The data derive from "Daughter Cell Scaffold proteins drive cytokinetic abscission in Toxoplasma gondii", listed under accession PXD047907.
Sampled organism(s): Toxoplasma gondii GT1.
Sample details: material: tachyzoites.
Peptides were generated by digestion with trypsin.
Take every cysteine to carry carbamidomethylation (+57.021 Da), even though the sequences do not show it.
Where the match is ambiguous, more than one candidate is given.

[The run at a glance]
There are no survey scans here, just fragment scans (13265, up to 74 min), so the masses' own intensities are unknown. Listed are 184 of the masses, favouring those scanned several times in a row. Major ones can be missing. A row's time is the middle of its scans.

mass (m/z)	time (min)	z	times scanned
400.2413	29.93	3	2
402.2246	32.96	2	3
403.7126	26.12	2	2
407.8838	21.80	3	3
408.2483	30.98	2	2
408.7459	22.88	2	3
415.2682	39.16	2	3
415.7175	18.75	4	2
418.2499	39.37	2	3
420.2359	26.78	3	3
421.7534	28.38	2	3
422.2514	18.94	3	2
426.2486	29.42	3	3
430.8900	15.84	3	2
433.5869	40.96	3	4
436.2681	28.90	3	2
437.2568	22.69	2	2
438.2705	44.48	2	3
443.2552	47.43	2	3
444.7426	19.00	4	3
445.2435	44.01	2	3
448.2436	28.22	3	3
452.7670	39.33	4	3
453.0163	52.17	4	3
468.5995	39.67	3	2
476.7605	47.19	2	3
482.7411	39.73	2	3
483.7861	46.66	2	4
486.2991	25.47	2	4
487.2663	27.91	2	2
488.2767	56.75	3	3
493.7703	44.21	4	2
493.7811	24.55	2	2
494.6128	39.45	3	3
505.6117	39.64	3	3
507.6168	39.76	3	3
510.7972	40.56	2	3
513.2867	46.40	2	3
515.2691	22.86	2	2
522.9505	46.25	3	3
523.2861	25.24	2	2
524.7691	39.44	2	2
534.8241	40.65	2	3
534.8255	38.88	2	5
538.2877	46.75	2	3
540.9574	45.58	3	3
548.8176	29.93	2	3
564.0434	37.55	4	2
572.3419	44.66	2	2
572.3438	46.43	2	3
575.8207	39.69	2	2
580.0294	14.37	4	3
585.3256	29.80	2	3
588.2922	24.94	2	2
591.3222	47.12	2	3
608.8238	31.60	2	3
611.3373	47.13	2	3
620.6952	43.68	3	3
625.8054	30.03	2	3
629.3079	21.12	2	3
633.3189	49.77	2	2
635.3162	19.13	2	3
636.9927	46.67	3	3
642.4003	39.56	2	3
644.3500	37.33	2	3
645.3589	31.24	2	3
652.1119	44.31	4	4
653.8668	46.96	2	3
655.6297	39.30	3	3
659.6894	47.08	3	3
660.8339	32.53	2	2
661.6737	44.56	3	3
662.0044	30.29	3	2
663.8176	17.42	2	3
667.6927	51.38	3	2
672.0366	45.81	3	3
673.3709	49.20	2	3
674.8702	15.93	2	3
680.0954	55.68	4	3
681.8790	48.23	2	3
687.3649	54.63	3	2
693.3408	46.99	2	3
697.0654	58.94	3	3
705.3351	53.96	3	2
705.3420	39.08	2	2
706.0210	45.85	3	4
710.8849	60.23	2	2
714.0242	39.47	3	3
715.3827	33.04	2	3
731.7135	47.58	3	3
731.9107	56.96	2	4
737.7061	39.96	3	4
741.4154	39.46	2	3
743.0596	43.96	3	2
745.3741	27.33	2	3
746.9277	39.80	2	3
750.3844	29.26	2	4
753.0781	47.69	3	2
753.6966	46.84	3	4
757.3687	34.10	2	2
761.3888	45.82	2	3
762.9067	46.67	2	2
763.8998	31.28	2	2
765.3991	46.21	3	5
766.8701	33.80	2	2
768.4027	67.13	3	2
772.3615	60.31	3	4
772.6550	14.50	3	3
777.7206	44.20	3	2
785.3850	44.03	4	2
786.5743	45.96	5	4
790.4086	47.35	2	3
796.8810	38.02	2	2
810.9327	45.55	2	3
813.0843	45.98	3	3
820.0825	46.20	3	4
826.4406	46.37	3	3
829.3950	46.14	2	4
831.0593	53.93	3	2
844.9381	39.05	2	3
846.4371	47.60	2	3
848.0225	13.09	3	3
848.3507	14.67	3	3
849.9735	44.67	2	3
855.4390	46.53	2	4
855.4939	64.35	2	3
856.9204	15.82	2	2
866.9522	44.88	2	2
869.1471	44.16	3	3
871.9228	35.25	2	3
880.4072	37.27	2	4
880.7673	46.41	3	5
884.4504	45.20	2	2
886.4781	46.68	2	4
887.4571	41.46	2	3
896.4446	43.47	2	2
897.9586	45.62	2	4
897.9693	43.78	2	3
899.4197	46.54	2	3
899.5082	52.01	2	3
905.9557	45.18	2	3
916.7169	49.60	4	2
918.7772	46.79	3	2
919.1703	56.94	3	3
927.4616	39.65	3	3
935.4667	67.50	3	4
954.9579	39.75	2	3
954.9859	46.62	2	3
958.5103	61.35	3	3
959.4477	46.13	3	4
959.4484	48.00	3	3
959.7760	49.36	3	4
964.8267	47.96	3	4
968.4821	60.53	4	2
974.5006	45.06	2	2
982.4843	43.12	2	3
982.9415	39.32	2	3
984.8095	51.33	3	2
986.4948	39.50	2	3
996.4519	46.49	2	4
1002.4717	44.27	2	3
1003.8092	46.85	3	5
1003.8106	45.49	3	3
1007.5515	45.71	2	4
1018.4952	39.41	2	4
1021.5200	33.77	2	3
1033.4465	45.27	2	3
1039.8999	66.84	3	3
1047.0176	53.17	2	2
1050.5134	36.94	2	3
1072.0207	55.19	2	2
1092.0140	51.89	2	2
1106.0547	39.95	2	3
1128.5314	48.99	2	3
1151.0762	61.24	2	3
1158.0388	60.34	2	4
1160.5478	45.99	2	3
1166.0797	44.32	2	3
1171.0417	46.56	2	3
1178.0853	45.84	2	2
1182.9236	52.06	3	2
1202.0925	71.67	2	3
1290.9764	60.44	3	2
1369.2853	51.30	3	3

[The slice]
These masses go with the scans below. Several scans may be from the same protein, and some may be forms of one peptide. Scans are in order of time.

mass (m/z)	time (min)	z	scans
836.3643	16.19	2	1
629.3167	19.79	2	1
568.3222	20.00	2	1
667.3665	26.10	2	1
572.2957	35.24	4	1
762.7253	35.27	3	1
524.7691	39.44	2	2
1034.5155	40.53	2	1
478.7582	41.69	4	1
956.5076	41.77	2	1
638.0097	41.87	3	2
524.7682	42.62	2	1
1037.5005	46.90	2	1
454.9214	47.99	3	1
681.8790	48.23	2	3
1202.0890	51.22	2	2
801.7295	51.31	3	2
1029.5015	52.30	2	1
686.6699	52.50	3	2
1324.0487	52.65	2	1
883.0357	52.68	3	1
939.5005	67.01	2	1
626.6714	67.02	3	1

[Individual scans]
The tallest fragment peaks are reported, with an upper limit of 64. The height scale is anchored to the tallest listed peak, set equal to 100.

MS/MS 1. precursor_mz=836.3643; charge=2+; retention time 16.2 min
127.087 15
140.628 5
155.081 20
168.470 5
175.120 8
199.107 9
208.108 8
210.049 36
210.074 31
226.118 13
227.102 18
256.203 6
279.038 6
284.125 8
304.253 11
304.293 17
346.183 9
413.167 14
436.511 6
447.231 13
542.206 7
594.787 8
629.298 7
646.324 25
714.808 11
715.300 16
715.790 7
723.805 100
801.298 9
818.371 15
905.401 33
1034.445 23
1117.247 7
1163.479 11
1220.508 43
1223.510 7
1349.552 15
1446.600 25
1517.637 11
Assignment: GPAPEGEESGDQATGNR
Assignment confidence: confident
What each peak is: {"y14(2+)": 723.805, "y12": 1220.508, "y9": 905.401, "y14": 1446.600, "y6": 646.324, "y10": 1034.445, "b2": 155.081, "int. PE": 227.102, "y14-NH3(2+)": 715.300, "y13": 1349.552, "a2": 127.087, "y8": 818.371, "int. PEGE": 413.167, "y4": 447.231, "b3": 226.118, "y14-H2O(2+)": 714.808, "y11": 1163.479, "y15": 1517.637, "y3": 346.183, "int. PE-CO": 199.107, "int. PEG": 284.125, "b3-H2O": 208.108, "y1": 175.120, "int. PEGEE": 542.206, "y6-NH3": 629.298}

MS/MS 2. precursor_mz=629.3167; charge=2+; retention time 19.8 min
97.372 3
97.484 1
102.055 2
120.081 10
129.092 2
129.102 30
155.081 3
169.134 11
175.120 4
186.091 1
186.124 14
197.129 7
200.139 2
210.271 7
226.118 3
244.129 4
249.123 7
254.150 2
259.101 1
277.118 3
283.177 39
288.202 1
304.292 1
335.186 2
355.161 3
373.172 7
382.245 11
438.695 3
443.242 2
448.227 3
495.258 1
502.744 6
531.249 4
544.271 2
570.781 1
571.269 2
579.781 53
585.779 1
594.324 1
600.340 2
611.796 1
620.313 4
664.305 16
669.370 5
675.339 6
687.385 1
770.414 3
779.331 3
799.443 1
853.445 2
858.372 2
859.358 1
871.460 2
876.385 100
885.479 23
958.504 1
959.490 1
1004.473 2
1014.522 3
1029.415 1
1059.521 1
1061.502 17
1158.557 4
Assignment: VPGKPDSEWSR
Assignment confidence: confident
What each peak is: {"y7": 876.385, "y10(2+)": 579.781, "int. PGK": 283.177, "y9": 1061.502, "y5": 664.305, "int. GK": 186.124, "b4": 382.245, "a2": 169.134, "b2": 197.129, "y8(2+)": 502.744, "y10": 1158.557, "y9(2+)": 531.249, "precursor-H2O(2+)": 620.313, "y1": 175.120, "y6": 779.331, "y3": 448.227, "int. PG": 155.081, "y7(2+)": 438.695, "b3": 254.150, "Imm-E": 102.055, "y8": 1004.473, "y10-NH3(2+)": 571.269, "y7-H2O": 858.372, "y7-NH3": 859.358, "b6": 594.324, "y10-H2O(2+)": 570.781, "int. PGKPD": 495.258}

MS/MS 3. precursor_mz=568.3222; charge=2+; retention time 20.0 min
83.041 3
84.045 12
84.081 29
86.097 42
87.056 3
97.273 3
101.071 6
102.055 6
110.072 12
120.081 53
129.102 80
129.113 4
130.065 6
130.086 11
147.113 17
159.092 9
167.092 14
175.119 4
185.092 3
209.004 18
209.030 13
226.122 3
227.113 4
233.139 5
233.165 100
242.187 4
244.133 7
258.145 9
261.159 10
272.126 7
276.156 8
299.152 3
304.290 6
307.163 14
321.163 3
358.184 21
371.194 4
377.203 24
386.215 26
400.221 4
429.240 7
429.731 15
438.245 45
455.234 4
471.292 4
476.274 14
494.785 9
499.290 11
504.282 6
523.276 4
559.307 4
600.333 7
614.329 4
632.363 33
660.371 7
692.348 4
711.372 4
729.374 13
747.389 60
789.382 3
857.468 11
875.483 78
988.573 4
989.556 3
Assignment: FIKDGVVTEK
Assignment confidence: confident
What each peak is: {"a2": 233.165, "y1-H2O": 129.102, "y8": 875.483, "y7": 747.389, "Imm-F": 120.081, "y8(2+)": 438.245, "Imm-L/I": 86.097, "y6": 632.363, "Imm-K-NH3": 84.081, "y3": 377.203, "y1": 147.113, "y8-NH3(2+)": 429.731, "y4": 476.274, "y7-H2O": 729.374, "Imm-E-H2O": 84.045, "y8-H2O": 857.468, "y1-NH3": 130.086, "b2": 261.159, "y2-H2O": 258.145, "y9(2+)": 494.785, "y2": 276.156, "int. DGV": 272.126, "b6": 660.371, "y8-H2O(2+)": 429.240, "b4": 504.282, "Imm-E": 102.055, "y9": 988.573, "int. DGVV": 371.194, "int. IK": 242.187, "int. KDGV": 400.221}

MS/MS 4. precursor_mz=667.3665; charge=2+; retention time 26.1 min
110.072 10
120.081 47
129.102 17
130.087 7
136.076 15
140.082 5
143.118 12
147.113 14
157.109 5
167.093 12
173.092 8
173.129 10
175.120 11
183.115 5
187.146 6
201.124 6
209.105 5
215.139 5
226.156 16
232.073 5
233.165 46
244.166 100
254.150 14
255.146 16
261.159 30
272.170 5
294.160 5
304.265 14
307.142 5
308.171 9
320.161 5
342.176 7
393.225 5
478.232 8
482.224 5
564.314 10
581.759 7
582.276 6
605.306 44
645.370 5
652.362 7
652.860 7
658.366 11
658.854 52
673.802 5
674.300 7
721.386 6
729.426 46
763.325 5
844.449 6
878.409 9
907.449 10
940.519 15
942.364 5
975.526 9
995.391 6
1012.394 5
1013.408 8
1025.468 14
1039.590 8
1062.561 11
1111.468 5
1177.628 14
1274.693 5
Assignment: RYVADALSVSPR
Assignment confidence: confident
What each peak is: {"precursor-NH3(2+)": 658.854, "y7": 729.426, "b5": 605.306, "y2-NH3": 255.146, "Imm-Y": 136.076, "y11": 1177.628, "b10": 1062.561, "precursor-H2O(2+)": 658.366, "y1": 175.120, "b9": 975.526, "y3-NH3": 342.176, "y8": 844.449, "y1-H2O": 157.109, "y2": 272.170}

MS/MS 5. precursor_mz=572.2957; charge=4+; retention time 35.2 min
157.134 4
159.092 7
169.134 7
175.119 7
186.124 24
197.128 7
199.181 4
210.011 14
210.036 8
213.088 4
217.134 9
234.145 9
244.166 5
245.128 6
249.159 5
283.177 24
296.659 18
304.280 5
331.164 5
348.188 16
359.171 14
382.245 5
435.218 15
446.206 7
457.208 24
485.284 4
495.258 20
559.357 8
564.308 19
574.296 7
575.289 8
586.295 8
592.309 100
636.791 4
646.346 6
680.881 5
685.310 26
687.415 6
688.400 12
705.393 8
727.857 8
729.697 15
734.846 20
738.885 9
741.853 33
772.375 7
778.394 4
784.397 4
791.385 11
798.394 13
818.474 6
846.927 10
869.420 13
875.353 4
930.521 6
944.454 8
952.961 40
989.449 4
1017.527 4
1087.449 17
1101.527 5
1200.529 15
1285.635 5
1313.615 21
Against scan 2, the neutral mass is about 1028.53 Da heavier. Shared peaks include scan 2's b2 and b4. Moved by the same mass, divided by the ion's charge: scan 2's y7(2+) to 952.961 (y16(2+) here).
Assignment: VPGKPDSEWSRNDLLPFNSK
Assignment confidence: confident
What each peak is: {"y5": 592.309, "y16(2+)": 952.961, "int. GK": 186.124, "int. PGK": 283.177, "b13(2+)": 734.846, "y4": 495.258, "y5(2+)": 296.659, "y3": 348.188, "y19(3+)": 729.697, "int. PFN": 359.171, "b14(2+)": 791.385, "y14(2+)": 846.927, "y2": 234.145, "y12(2+)": 738.885, "int. PF-CO": 217.134, "y6": 705.393, "y16-NH3(2+)": 944.454, "y5-H2O": 574.296, "Imm-W": 159.092, "a2": 169.134, "b2": 197.128, "int. PFNS": 446.206, "y7": 818.474, "int. PF": 245.128, "b4": 382.245, "y3-NH3": 331.164, "int. PD": 213.088}

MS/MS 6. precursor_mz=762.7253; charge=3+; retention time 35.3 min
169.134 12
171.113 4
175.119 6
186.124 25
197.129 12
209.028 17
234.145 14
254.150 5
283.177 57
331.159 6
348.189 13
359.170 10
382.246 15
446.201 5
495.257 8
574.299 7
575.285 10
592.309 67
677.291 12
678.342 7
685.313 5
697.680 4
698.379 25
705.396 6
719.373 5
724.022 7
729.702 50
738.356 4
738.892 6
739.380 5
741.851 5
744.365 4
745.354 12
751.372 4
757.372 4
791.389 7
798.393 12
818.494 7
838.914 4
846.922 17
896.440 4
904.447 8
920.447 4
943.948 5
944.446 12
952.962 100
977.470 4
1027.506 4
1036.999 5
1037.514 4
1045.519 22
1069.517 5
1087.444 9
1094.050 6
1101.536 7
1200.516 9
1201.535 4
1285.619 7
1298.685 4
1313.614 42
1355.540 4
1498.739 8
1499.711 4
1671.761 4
The same neutral mass as scan 5, in a different charge state and at about the same time. Recurring here: scan 5's y3, y4, y5, y6, y12(2+), y14(2+), y16(2+) and y19(3+).
Assignment: VPGKPDSEWSRNDLLPFNSK
Assignment confidence: confident
What each peak is: {"y16(2+)": 952.962, "y5": 592.309, "int. PGK": 283.177, "y19(3+)": 729.702, "int. GK": 186.124, "y18(2+)": 1045.519, "y14(2+)": 846.922, "b4": 382.246, "y2": 234.145, "y3": 348.189, "y16-NH3(2+)": 944.446, "a2": 169.134, "b2": 197.129, "int. PFN": 359.170, "y5-NH3": 575.285, "y4": 495.257, "b14(2+)": 791.389, "y5-H2O": 574.299, "y17(3+)": 678.342, "y6": 705.396, "y12(2+)": 738.892, "y19(2+)": 1094.050, "y3-NH3": 331.159, "b3": 254.150, "y16-H2O(2+)": 943.948, "int. PFNS": 446.201, "y18-NH3(2+)": 1036.999}

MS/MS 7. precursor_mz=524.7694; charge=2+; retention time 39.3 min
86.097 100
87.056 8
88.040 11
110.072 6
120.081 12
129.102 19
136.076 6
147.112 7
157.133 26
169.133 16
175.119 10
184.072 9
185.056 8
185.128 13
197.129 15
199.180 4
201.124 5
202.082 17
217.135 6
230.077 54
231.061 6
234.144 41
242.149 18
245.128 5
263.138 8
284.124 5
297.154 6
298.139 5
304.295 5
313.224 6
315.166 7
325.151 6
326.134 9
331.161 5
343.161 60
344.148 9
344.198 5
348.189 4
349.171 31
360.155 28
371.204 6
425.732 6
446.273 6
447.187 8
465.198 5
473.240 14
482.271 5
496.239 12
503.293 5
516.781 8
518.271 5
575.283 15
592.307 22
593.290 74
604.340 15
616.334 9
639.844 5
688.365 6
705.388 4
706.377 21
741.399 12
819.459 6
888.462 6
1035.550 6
Assignment: NDLLPFN(deam)SK
Assignment confidence: confident
What each peak is: {"Imm-L/I": 86.097, "y5": 593.290, "b3": 343.161, "b2": 230.077, "y2": 234.144, "y3": 349.171, "int. PFN(deam)": 360.155, "y6": 706.377, "y1-H2O": 129.102, "a2": 202.082, "y5-H2O": 575.283, "int. LPFN(deam)": 473.240, "Imm-F": 120.081, "y4": 496.239, "Imm-D": 88.040, "b3-NH3": 326.134, "int. PFN(deam)S": 447.187, "a1": 87.056, "y1": 147.112, "a3": 315.166, "int. PF-CO": 217.135, "y6-H2O": 688.365, "y7": 819.459, "b3-H2O": 325.151, "int. PF": 245.128, "y3-H2O": 331.161}

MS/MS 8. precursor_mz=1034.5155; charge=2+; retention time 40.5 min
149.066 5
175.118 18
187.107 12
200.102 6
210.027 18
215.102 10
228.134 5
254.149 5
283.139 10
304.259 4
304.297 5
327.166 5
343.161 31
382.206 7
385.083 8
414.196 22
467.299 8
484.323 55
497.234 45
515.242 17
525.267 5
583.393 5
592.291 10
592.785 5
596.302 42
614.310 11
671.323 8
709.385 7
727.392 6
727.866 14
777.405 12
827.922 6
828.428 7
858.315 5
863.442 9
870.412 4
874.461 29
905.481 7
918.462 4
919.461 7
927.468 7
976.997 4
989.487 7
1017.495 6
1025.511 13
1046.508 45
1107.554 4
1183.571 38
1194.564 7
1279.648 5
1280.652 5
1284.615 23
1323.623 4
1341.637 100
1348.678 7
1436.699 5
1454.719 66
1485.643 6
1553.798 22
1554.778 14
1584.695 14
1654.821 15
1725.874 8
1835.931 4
Assignment: DVQATVIGTHGDCMVPLVR
Assignment confidence: confident
What each peak is: {"y12": 1341.637, "y13": 1454.719, "y4": 484.323, "b5-H2O": 497.234, "y9": 1046.508, "b6-H2O": 596.302, "y10": 1183.571, "b3": 343.161, "y7": 874.461, "y11": 1284.615, "b4": 414.196, "y14": 1553.798, "y1": 175.118, "b5": 515.242, "y15": 1654.821, "y13(2+)": 727.866, "b15": 1584.695, "precursor-H2O(2+)": 1025.511, "a2": 187.107, "y14(2+)": 777.405, "b6": 614.310, "y10(2+)": 592.291, "b2": 215.102, "y16(2+)": 863.442, "y12(2+)": 671.323, "y4-NH3": 467.299, "y16": 1725.874, "b7-H2O": 709.385, "b12": 1194.564, "y8": 989.487, "y15(2+) M+1": 828.428, "y17(2+)": 927.468, "b7": 727.392, "int. QA": 200.102, "b14": 1485.643, "y15(2+)": 827.922, "int. VQ": 228.134, "y13-H2O": 1436.699, "y5": 583.393, "y18(2+)": 976.997, "y17-H2O": 1835.931, "y17-H2O(2+)": 918.462, "y12-H2O": 1323.623}

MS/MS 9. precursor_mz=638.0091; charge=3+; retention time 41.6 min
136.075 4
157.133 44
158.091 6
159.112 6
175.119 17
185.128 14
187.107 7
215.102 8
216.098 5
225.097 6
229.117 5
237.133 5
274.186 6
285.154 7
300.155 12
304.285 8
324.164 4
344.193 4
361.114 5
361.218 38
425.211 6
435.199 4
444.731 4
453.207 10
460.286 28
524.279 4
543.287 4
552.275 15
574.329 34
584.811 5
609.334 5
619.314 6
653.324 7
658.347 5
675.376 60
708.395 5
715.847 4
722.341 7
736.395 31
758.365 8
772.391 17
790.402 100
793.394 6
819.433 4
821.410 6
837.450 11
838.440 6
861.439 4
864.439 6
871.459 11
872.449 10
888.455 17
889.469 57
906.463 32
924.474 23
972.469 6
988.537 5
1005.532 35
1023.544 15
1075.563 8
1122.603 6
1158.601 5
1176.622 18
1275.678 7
Assignment: ALDLSHVTSVVDTNVSVR
Assignment confidence: confident
What each peak is: {"y7": 790.402, "y6": 675.376, "y8": 889.469, "a2": 157.133, "y3": 361.218, "b10-H2O": 1005.532, "y5": 574.329, "b9-H2O": 906.463, "b7": 736.395, "y4": 460.286, "b9": 924.474, "y11": 1176.622, "y1": 175.119, "y7-H2O": 772.391, "b10": 1023.544, "b2": 185.128, "b3": 300.155, "y8-H2O": 871.459, "b8": 837.450, "y8-NH3": 872.449, "int. DLSH": 453.207, "int. VD": 215.102, "y10": 1075.563, "int. SV": 187.107, "y12": 1275.678, "y1-NH3": 158.091, "y2": 274.186, "int. SV-CO": 159.112, "b11": 1122.603, "y16(2+)": 864.439, "int. SHVT": 425.211, "int. SH": 225.097, "int. LD": 229.117, "y11-H2O": 1158.601, "y6-NH3": 658.347, "y9": 988.537, "int. HV": 237.133, "int. TN": 216.098, "b8-H2O": 819.433, "int. SHV": 324.164, "y3-NH3": 344.193}

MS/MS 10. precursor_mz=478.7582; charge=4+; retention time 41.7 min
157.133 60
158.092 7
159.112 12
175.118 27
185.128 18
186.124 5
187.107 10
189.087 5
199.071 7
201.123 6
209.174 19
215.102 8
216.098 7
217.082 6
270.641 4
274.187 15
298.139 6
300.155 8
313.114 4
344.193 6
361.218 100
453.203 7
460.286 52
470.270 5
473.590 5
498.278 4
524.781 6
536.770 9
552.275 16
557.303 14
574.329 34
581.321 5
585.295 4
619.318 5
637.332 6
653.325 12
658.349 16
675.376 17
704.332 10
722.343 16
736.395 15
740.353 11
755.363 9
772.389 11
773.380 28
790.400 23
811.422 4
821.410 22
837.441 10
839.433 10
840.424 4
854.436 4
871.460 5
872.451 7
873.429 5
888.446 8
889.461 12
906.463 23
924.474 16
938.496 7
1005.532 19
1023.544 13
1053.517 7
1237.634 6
Same neutral mass as scan 9, at another charge and at about the same time. The peaks in common include that scan's y1, y2, y3, y4, y5, y6, y7 and y8.
Assignment: ALDLSHVTSVVDTNVSVR
Assignment confidence: confident
What each peak is: {"y3": 361.218, "a2": 157.133, "y4": 460.286, "y5": 574.329, "y7-NH3": 773.380, "y1": 175.118, "y7": 790.400, "b9-H2O": 906.463, "b10-H2O": 1005.532, "b2": 185.128, "y6": 675.376, "b9": 924.474, "y6-NH3": 658.349, "y2": 274.187, "b7": 736.395, "y5-NH3": 557.303, "b10": 1023.544, "y8": 889.461, "int. SV-CO": 159.112, "y7-H2O": 772.389, "b8": 837.441, "int. SV": 187.107, "int. VD": 215.102, "b3": 300.155, "int. TN": 216.098, "y8-NH3": 872.451, "int. DT-H2O": 199.071, "y1-NH3": 158.092, "int. LS": 201.123, "b6": 637.332, "y3-NH3": 344.193, "b12": 1237.634, "int. DT": 217.082, "int. TS": 189.087, "y8-H2O": 871.460, "b12(2+)": 619.318}

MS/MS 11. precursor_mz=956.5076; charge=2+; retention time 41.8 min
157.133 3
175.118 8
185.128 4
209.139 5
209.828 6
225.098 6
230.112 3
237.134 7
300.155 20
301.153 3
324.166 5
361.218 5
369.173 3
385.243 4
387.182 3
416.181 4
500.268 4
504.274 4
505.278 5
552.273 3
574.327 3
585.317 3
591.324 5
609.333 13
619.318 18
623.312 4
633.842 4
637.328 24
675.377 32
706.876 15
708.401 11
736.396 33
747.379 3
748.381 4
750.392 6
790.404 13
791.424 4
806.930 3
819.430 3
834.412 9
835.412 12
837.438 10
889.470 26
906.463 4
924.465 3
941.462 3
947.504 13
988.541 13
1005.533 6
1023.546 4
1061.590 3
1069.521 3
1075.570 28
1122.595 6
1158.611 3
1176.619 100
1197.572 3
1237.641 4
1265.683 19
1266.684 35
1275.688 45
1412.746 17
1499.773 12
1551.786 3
The same neutral mass as scan 10, in a different charge state and at about the same time. Shared peaks include that scan's b12, b12(2+), y1, y3, y5, y6, y7 and y8.
Assignment: ALDLSHVTSVVDTNVSVR
Assignment confidence: confident
What each peak is: {"y11": 1176.619, "y12": 1275.688, "b7": 736.396, "y6": 675.377, "y10": 1075.570, "y8": 889.470, "b6": 637.328, "b3": 300.155, "b12(2+)": 619.318, "y13": 1412.746, "y13(2+)": 706.876, "a6": 609.333, "y7": 790.404, "y9": 988.541, "precursor-H2O(2+)": 947.504, "y14": 1499.773, "a7": 708.401, "b8": 837.438, "y1": 175.118, "int. HV": 237.134, "int. SH": 225.098, "b10-H2O": 1005.533, "y14(2+)": 750.392, "y3": 361.218, "int. SHV": 324.166, "int. HV-CO": 209.139, "b12": 1237.641, "b10": 1023.546, "b2": 185.128, "b9-H2O": 906.463, "b5": 500.268, "y5": 574.327, "y15(2+)": 806.930, "a2": 157.133, "y11-H2O": 1158.611, "b8-H2O": 819.430, "b15": 1551.786, "b9": 924.465}

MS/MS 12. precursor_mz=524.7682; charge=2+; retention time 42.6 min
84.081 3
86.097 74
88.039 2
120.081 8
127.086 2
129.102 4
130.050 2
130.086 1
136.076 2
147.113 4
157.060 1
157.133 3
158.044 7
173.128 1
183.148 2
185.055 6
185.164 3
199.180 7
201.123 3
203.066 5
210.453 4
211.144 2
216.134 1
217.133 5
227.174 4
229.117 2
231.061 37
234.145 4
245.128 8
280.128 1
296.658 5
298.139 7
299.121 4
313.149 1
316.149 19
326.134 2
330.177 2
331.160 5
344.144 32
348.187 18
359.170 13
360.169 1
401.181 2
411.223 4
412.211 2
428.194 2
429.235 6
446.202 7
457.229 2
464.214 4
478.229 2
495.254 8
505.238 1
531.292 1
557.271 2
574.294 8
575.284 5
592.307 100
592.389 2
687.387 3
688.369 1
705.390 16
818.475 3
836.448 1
Relative to scan 5, this peptide measures about 1237.63 Da lighter. Recurring here: that scan's y2, y3, y4, y5, y5(2+), y6 and y7.
Assignment: N(deam)DLLPFNSK
Assignment confidence: confident
What each peak is: {"y5": 592.307, "Imm-L/I": 86.097, "b2": 231.061, "b3": 344.144, "a3": 316.149, "y3": 348.187, "y6": 705.390, "int. PFN": 359.170, "int. PF": 245.128, "Imm-F": 120.081, "y5-H2O": 574.294, "y4": 495.254, "int. LL-CO": 199.180, "int. PFNS": 446.202, "a4": 429.235, "y5-NH3": 575.284, "int. PF-CO": 217.133, "a2": 203.066, "y3-NH3": 331.160, "y5(2+)": 296.658, "y1": 147.113, "y2": 234.145, "y1-H2O": 129.102, "int. LL": 227.174, "y7": 818.475, "y6-H2O": 687.387, "Imm-K-NH3": 84.081, "int. DL-CO": 201.123, "a1": 88.039, "b4": 457.229, "int. LP-CO": 183.148, "int. DL": 229.117, "y3-H2O": 330.177, "int. LP": 211.144, "b3-H2O": 326.134, "y4-NH3": 478.229, "y6-NH3": 688.369, "y2-H2O": 216.134, "y1-NH3": 130.086}

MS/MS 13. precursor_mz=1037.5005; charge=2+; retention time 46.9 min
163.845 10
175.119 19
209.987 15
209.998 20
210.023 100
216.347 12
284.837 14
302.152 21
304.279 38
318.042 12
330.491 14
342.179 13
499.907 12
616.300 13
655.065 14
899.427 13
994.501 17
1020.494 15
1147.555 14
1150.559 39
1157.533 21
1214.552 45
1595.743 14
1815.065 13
Assignment: VAMIGSGMIGGTM(ox)GYLCALR
Assignment confidence: probable
What each peak is: {"y11": 1214.552, "y11-CH4SO": 1150.559, "y10": 1157.533, "b3": 302.152, "y1": 175.119, "y16-CH4SO": 1595.743, "b10-H2O": 899.427, "b7": 616.300}

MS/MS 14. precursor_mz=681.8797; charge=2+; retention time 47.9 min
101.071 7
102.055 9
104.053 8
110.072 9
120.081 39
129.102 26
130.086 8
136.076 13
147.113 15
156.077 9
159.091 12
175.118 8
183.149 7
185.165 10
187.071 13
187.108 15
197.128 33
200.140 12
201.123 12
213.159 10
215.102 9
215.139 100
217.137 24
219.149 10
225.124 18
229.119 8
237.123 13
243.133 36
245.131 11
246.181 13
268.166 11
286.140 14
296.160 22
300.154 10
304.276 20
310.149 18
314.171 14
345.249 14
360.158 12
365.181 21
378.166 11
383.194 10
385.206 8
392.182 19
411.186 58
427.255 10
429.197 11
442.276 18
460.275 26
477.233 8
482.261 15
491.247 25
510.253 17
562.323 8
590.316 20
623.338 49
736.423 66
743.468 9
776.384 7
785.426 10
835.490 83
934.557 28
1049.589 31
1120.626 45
Assignment: ELADVVLYDVVK
Assignment confidence: confident
What each peak is: {"a2": 215.139, "y7": 835.490, "y6": 736.423, "b4-H2O": 411.186, "y5": 623.338, "y10": 1120.626, "b2": 243.133, "y9": 1049.589, "y8": 934.557, "y4": 460.275, "y1-H2O": 129.102, "int. VLYD": 491.247, "b3-H2O": 296.160, "int. LYD": 392.182, "b2-H2O": 225.124, "b5-H2O": 510.253, "y1": 147.113, "int. DV-CO": 187.108, "b3": 314.171, "int. ADV": 286.140, "y3": 345.249, "y2": 246.181, "int. AD": 187.071, "Imm-Y": 136.076, "int. YDV": 378.166, "b4": 429.197, "int. VL-CO": 185.165, "int. DVVL": 427.255, "int. VL": 213.159, "int. LAD": 300.154, "int. DV": 215.102, "a1": 102.055, "int. YDVV": 477.233, "y1-NH3": 130.086, "int. ADVV": 385.206}

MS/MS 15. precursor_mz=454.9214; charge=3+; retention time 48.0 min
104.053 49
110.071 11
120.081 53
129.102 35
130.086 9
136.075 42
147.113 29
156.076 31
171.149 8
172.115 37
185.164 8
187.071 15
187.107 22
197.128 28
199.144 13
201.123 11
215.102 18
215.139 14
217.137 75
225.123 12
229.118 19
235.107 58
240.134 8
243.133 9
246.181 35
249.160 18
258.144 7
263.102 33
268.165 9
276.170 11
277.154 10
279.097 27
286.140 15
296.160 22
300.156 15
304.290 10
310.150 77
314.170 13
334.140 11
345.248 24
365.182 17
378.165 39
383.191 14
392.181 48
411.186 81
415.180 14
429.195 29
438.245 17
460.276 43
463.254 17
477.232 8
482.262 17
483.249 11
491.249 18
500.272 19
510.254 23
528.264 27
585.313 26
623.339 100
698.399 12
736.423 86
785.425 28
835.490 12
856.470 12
The same neutral mass as scan 14, at another charge and at about the same time. The peaks in common include that scan's b4, y1, y2, y3, y4, y5, y6 and y7.
Assignment: ELADVVLYDVVK
Assignment confidence: confident
What each peak is: {"y5": 623.339, "y6": 736.423, "b4-H2O": 411.186, "int. LYD": 392.181, "y4": 460.276, "Imm-Y": 136.075, "int. YDV": 378.165, "y2": 246.181, "y1-H2O": 129.102, "b4": 429.195, "y1": 147.113, "b5": 528.264, "y3": 345.248, "b5-H2O": 510.254, "b3-H2O": 296.160, "a5": 500.272, "int. VLYD": 491.249, "int. ADV": 286.140, "int. LAD": 300.156, "a2": 215.139, "b3": 314.170, "y7": 835.490, "b2-H2O": 225.123, "b2": 243.133, "y1-NH3": 130.086, "int. YDVV": 477.232}
Probable second peptide in the scan: MLDFASLFKPGH, charge 3, m/z 454.90; its peaks: y1 156.076, y3 310.150, y4 438.245, y5 585.313, y6 698.399, y7 785.425, y8 856.470

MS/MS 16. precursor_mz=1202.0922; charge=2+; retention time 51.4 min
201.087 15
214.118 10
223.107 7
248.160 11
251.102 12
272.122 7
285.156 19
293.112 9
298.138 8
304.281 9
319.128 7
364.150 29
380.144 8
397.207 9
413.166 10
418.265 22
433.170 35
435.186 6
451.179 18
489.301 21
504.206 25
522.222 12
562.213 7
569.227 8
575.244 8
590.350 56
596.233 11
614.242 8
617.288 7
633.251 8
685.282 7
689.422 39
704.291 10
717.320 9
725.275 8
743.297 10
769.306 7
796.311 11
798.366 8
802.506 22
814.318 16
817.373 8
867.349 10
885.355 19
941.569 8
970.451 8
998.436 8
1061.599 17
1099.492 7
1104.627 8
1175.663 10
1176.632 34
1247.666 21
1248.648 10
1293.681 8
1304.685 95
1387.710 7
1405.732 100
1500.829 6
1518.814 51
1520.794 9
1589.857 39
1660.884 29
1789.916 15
Assignment: AEYSYEAALTGADCVIVTAGLTK
Assignment confidence: confident
What each peak is: {"y14": 1405.732, "y13": 1304.685, "y6": 590.350, "y15": 1518.814, "y7": 689.422, "y16": 1589.857, "b4-H2O": 433.170, "y11": 1176.632, "y17": 1660.884, "b3": 364.150, "y4": 418.265, "y8": 802.506, "y5": 489.301, "y12": 1247.666, "b8": 885.355, "b4": 451.179, "y10": 1061.599, "b7": 814.318, "b2": 201.087, "y18": 1789.916, "int. YS": 251.102, "b7-H2O": 796.311, "y2": 248.160, "b5-H2O": 596.233, "b8-H2O": 867.349, "b6": 743.297, "int. EY": 293.112, "b9": 998.436, "b6-H2O": 725.275, "b5": 614.242, "a9": 970.451, "int. EYS": 380.144, "b10": 1099.492, "y14-H2O": 1387.710, "int. EAA": 272.122, "int. YS-CO": 223.107, "y15-H2O": 1500.829, "int. YEAA": 435.186}

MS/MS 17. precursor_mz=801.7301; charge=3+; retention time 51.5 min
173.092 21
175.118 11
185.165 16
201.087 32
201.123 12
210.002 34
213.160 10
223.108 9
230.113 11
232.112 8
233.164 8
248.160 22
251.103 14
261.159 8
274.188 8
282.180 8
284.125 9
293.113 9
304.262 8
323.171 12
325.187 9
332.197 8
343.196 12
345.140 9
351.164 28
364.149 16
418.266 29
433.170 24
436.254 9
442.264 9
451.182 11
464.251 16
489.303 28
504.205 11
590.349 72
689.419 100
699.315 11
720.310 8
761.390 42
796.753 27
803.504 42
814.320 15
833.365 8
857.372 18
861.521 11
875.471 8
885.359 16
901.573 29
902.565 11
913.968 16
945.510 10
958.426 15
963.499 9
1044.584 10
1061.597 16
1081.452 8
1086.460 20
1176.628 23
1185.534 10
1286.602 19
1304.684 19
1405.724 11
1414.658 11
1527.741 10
Same neutral mass as scan 16, in a different charge state and at about the same time. The peaks in common include scan 16's y4, y5, y6, y7, y10, y11, y13 and y14.
Assignment: AEYSYEAALTGADCVIVTAGLTK
Assignment confidence: confident
What each peak is: {"y7": 689.419, "y6": 590.349, "b2": 201.087, "y9": 901.573, "y4": 418.266, "y5": 489.303, "b4-H2O": 433.170, "y11": 1176.628, "y2": 248.160, "a2": 173.092, "y13": 1304.684, "a8": 857.372, "int. VI-CO": 185.165, "b3": 364.149, "y10": 1061.597, "b8": 885.359, "b7": 814.320, "int. YS": 251.103, "int. ALTG": 343.196, "y4-NH3(2+)": 201.123, "y14": 1405.724, "b4": 451.182, "int. TGA": 230.113, "int. VI": 213.160, "int. EY": 293.113, "int. TGAD": 345.140, "int. YS-CO": 223.108}

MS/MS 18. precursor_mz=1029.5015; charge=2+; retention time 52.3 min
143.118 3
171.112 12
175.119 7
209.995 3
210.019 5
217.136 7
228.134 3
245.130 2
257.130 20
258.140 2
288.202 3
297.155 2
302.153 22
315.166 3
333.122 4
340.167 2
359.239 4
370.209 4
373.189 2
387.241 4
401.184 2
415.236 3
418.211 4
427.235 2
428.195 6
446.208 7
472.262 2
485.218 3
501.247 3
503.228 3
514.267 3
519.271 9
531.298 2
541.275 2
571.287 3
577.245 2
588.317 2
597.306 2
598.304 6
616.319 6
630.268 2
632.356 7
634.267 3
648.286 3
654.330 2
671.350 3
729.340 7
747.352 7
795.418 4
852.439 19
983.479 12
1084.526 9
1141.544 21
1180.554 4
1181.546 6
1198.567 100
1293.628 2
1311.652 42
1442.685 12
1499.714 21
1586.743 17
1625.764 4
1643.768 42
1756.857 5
Compared with scan 13, the neutral mass is about 16.00 Da lighter. Shared peaks include scan 13's b3 and y1. Moved by the same mass: that scan's y10 to 1141.544, y11 to 1198.567.
Assignment: VAMIGSGMIGGTMGYLCALR
Assignment confidence: confident
What each peak is: {"y11": 1198.567, "y12": 1311.652, "y16": 1643.768, "b3": 302.153, "y10": 1141.544, "y14": 1499.714, "y7": 852.439, "y15": 1586.743, "b2": 171.112, "y13": 1442.685, "y8": 983.479, "y9": 1084.526, "y4": 519.271, "y5": 632.356, "b8": 747.352, "y1": 175.119, "int. MI-CO": 217.136, "b8-H2O": 729.340, "b7-H2O": 598.304, "y11-NH3": 1181.546, "y17": 1756.857, "int. GSGM": 333.122, "y6": 795.418, "y3": 359.239, "y16-H2O": 1625.764, "a4": 387.241, "y11-H2O": 1180.554, "int. IGSG": 315.166, "a2": 143.118, "y2": 288.202, "int. IGG": 228.134, "b4": 415.236, "int. AMIG": 373.189, "b6-H2O": 541.275, "int. MI": 245.130, "b5": 472.262}

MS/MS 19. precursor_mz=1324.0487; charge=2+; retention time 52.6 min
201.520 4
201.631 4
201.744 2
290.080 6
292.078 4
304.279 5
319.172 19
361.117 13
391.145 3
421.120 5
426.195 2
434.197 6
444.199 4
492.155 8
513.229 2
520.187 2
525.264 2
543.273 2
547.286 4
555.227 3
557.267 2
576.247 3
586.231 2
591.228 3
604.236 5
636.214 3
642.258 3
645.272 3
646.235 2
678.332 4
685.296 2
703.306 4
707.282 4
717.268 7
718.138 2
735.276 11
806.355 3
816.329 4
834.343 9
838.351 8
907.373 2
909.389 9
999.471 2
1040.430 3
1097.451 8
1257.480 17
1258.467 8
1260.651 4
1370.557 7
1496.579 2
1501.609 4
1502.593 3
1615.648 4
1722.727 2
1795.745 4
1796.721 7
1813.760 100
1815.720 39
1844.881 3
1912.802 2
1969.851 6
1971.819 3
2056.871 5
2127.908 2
Assignment: VMCEASGVPTNMICGMACMLDSGR
Assignment confidence: confident
What each peak is: {"y16": 1813.760, "y3": 319.172, "y11": 1257.480, "int. CEA": 361.117, "b7": 735.276, "y8": 909.389, "b8": 834.343, "int. MCEA": 492.155, "y10": 1097.451, "y7": 838.351, "b7-H2O": 717.268, "y16-NH3": 1796.721, "y12": 1370.557, "y4": 434.197, "int. CE": 290.080, "y18": 1969.851, "y19": 2056.871, "int. MCE": 421.120, "b8-H2O": 816.329, "y5": 547.286, "y14": 1615.648, "y13": 1501.609, "int. MC": 292.078, "y6": 678.332, "y16-H2O": 1795.745, "a7": 707.282, "b3": 391.145, "a8": 806.355, "y9": 1040.430, "b5": 591.228, "y16(2+)": 907.373, "b4": 520.187, "y17": 1912.802, "y20": 2127.908}

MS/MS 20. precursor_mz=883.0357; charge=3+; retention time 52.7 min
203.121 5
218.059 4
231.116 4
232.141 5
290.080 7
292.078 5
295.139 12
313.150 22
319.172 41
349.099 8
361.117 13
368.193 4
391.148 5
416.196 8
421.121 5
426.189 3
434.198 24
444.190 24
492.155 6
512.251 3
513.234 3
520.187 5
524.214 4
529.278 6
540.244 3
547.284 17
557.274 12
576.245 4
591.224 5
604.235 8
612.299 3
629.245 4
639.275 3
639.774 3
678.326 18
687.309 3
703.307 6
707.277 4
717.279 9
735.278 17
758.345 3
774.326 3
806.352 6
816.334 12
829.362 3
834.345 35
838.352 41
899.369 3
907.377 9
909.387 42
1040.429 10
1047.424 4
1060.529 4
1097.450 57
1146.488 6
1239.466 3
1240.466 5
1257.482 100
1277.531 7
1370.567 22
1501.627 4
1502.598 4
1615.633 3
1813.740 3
The same neutral mass as scan 19, at another charge and at about the same time. Shared peaks include scan 19's y8, y9, y10, y11, y12, y14, y16 and y16(2+).
Assignment: VMCEASGVPTNMICGMACMLDSGR
Assignment confidence: confident
What each peak is: {"y11": 1257.482, "y10": 1097.450, "y8": 909.387, "y3": 319.172, "y7": 838.352, "b8": 834.345, "int. PTNM": 444.190, "y4": 434.198, "y12": 1370.567, "int. PTN": 313.150, "y6": 678.326, "b7": 735.278, "y5": 547.284, "int. CEA": 361.117, "int. PTNMI": 557.274, "b8-H2O": 816.334, "int. PTN-H2O": 295.139, "y9": 1040.429, "y16(2+)": 907.377, "int. CGM": 349.099, "int. CE": 290.080, "b12": 1277.531, "int. MCEA": 492.155, "a8": 806.352, "b11": 1146.488, "y11-NH3": 1240.466, "a2": 203.121, "int. MC": 292.078, "b5": 591.224, "y2": 232.141, "b4": 520.187, "b3": 391.148, "int. MCE": 421.121, "int. CG": 218.059, "y11(2+)": 629.245, "b2": 231.116, "y11-H2O": 1239.466, "y16": 1813.740, "y14": 1615.633}

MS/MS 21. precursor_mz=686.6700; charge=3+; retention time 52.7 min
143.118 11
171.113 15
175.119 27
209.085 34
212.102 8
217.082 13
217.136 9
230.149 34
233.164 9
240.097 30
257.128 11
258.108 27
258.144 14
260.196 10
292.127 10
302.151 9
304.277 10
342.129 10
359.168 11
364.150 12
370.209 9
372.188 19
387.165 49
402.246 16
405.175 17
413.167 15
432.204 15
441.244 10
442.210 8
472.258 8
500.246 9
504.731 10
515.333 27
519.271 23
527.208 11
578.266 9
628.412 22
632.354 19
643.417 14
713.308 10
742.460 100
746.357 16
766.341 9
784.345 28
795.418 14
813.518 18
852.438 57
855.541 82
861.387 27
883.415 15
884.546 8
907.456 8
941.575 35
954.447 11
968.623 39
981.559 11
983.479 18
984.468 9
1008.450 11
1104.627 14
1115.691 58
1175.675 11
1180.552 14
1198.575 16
The same neutral mass as scan 18, in a different charge state and at about the same time. Recurring here: scan 18's b5, y1, y4, y5, y6, y7, y8 and y11.
Assignment: VAMIGSGMIGGTMGYLCALR
Assignment confidence: confident
What each peak is: {"y7": 852.438, "y1": 175.119, "y4": 519.271, "y5": 632.354, "y8": 983.479, "y11": 1198.575, "b2": 171.113, "y11-H2O": 1180.552, "y6": 795.418, "a2": 143.118, "b3": 302.151, "b5": 472.258}
Probable second peptide in the scan: EQFLLNLLQVR, charge 2, m/z 686.90; its peaks: b2 258.108, y3 402.246, b3 405.175, y4 515.333, y5 628.412, y6 742.460, y7 855.541, y8 968.623, y9 1115.691

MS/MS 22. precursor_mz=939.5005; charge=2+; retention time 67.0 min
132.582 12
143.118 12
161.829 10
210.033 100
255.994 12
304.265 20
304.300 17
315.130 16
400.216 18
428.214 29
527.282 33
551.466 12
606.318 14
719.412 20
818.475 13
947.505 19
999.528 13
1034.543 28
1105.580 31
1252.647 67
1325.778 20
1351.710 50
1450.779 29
Assignment: DAAGLVVFASEVLATTASR
Assignment confidence: confident
What each peak is: {"y12": 1252.647, "y13": 1351.710, "b6": 527.282, "y11": 1105.580, "b5": 428.214, "y14": 1450.779, "y10": 1034.543, "y7": 719.412, "y9": 947.505, "a5": 400.216, "b4": 315.130, "y6": 606.318, "y8": 818.475}

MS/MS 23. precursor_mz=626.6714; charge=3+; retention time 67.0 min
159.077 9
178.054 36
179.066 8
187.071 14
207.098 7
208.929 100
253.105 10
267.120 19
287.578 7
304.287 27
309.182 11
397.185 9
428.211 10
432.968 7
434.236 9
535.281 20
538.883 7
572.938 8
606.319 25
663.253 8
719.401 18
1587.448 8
The same neutral mass as scan 22, at another charge and at about the same time. Recurring here: scan 22's b5, y6 and y7.
Assignment: DAAGLVVFASEVLATTASR
Assignment confidence: probable
What each peak is: {"y6": 606.319, "y5": 535.281, "y7": 719.401, "b2": 187.071, "b5": 428.211, "y4": 434.236, "a2": 159.077}

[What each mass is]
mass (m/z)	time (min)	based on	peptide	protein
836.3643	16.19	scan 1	GPAPEGEESGDQATGNR	Uncharacterized protein (S7UQM6)
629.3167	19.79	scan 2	VPGKPDSEWSR	L-lactate dehydrogenase (A0A125YWC8)
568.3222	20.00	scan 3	FIKDGVVTEK	L-lactate dehydrogenase (A0A125YWC8)
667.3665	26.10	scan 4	RYVADALSVSPR	L-lactate dehydrogenase (A0A125YWC8)
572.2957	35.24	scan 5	VPGKPDSEWSRNDLLPFNSK	L-lactate dehydrogenase (A0A125YWC8)
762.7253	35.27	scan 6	VPGKPDSEWSRNDLLPFNSK	L-lactate dehydrogenase (A0A125YWC8)
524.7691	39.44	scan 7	NDLLPFN(deam)SK	L-lactate dehydrogenase (A0A125YWC8)
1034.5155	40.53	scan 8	DVQATVIGTHGDCMVPLVR	L-lactate dehydrogenase (A0A125YWC8)
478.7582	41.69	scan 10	ALDLSHVTSVVDTNVSVR	L-lactate dehydrogenase (A0A125YWC8)
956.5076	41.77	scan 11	ALDLSHVTSVVDTNVSVR	L-lactate dehydrogenase (A0A125YWC8)
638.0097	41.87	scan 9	ALDLSHVTSVVDTNVSVR	L-lactate dehydrogenase (A0A125YWC8)
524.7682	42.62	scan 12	N(deam)DLLPFNSK	L-lactate dehydrogenase (A0A125YWC8)
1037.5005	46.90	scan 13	VAMIGSGMIGGTM(ox)GYLCALR	L-lactate dehydrogenase (A0A125YWC8)
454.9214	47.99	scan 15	ELADVVLYDVVK	L-lactate dehydrogenase (A0A125YWC8)
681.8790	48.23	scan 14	ELADVVLYDVVK	L-lactate dehydrogenase (A0A125YWC8)
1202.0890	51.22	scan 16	AEYSYEAALTGADCVIVTAGLTK	L-lactate dehydrogenase (A0A125YWC8)
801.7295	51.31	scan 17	AEYSYEAALTGADCVIVTAGLTK	L-lactate dehydrogenase (A0A125YWC8)
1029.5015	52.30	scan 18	VAMIGSGMIGGTMGYLCALR	L-lactate dehydrogenase (A0A125YWC8)
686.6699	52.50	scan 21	VAMIGSGMIGGTMGYLCALR	L-lactate dehydrogenase (A0A125YWC8)
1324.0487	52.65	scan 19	VMCEASGVPTNMICGMACMLDSGR	L-lactate dehydrogenase (A0A125YWC8)
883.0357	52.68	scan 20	VMCEASGVPTNMICGMACMLDSGR	L-lactate dehydrogenase (A0A125YWC8)
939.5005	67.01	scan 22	DAAGLVVFASEVLATTASR	Uncharacterized protein (S7UQM6)
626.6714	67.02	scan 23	DAAGLVVFASEVLATTASR	Uncharacterized protein (S7UQM6)

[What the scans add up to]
- Scans 1, 22 and 23: 2 peptides of Uncharacterized protein (TGGT1_275490, S7UQM6). These scans cover residues 133-149 and 1963-1981 of its 1999 residues.
- Scans 2, 3, 4, 5, 6, 7, 8, 9, 10, 11, 12, 13, 14, 15, 16, 17, 18, 19, 20 and 21: 11 peptides of L-lactate dehydrogenase (TGGT1_232350, A0A125YWC8). These scans cover residues 12-43, 50-110, 141-164, 167-197 and 209-218 of its 329 residues.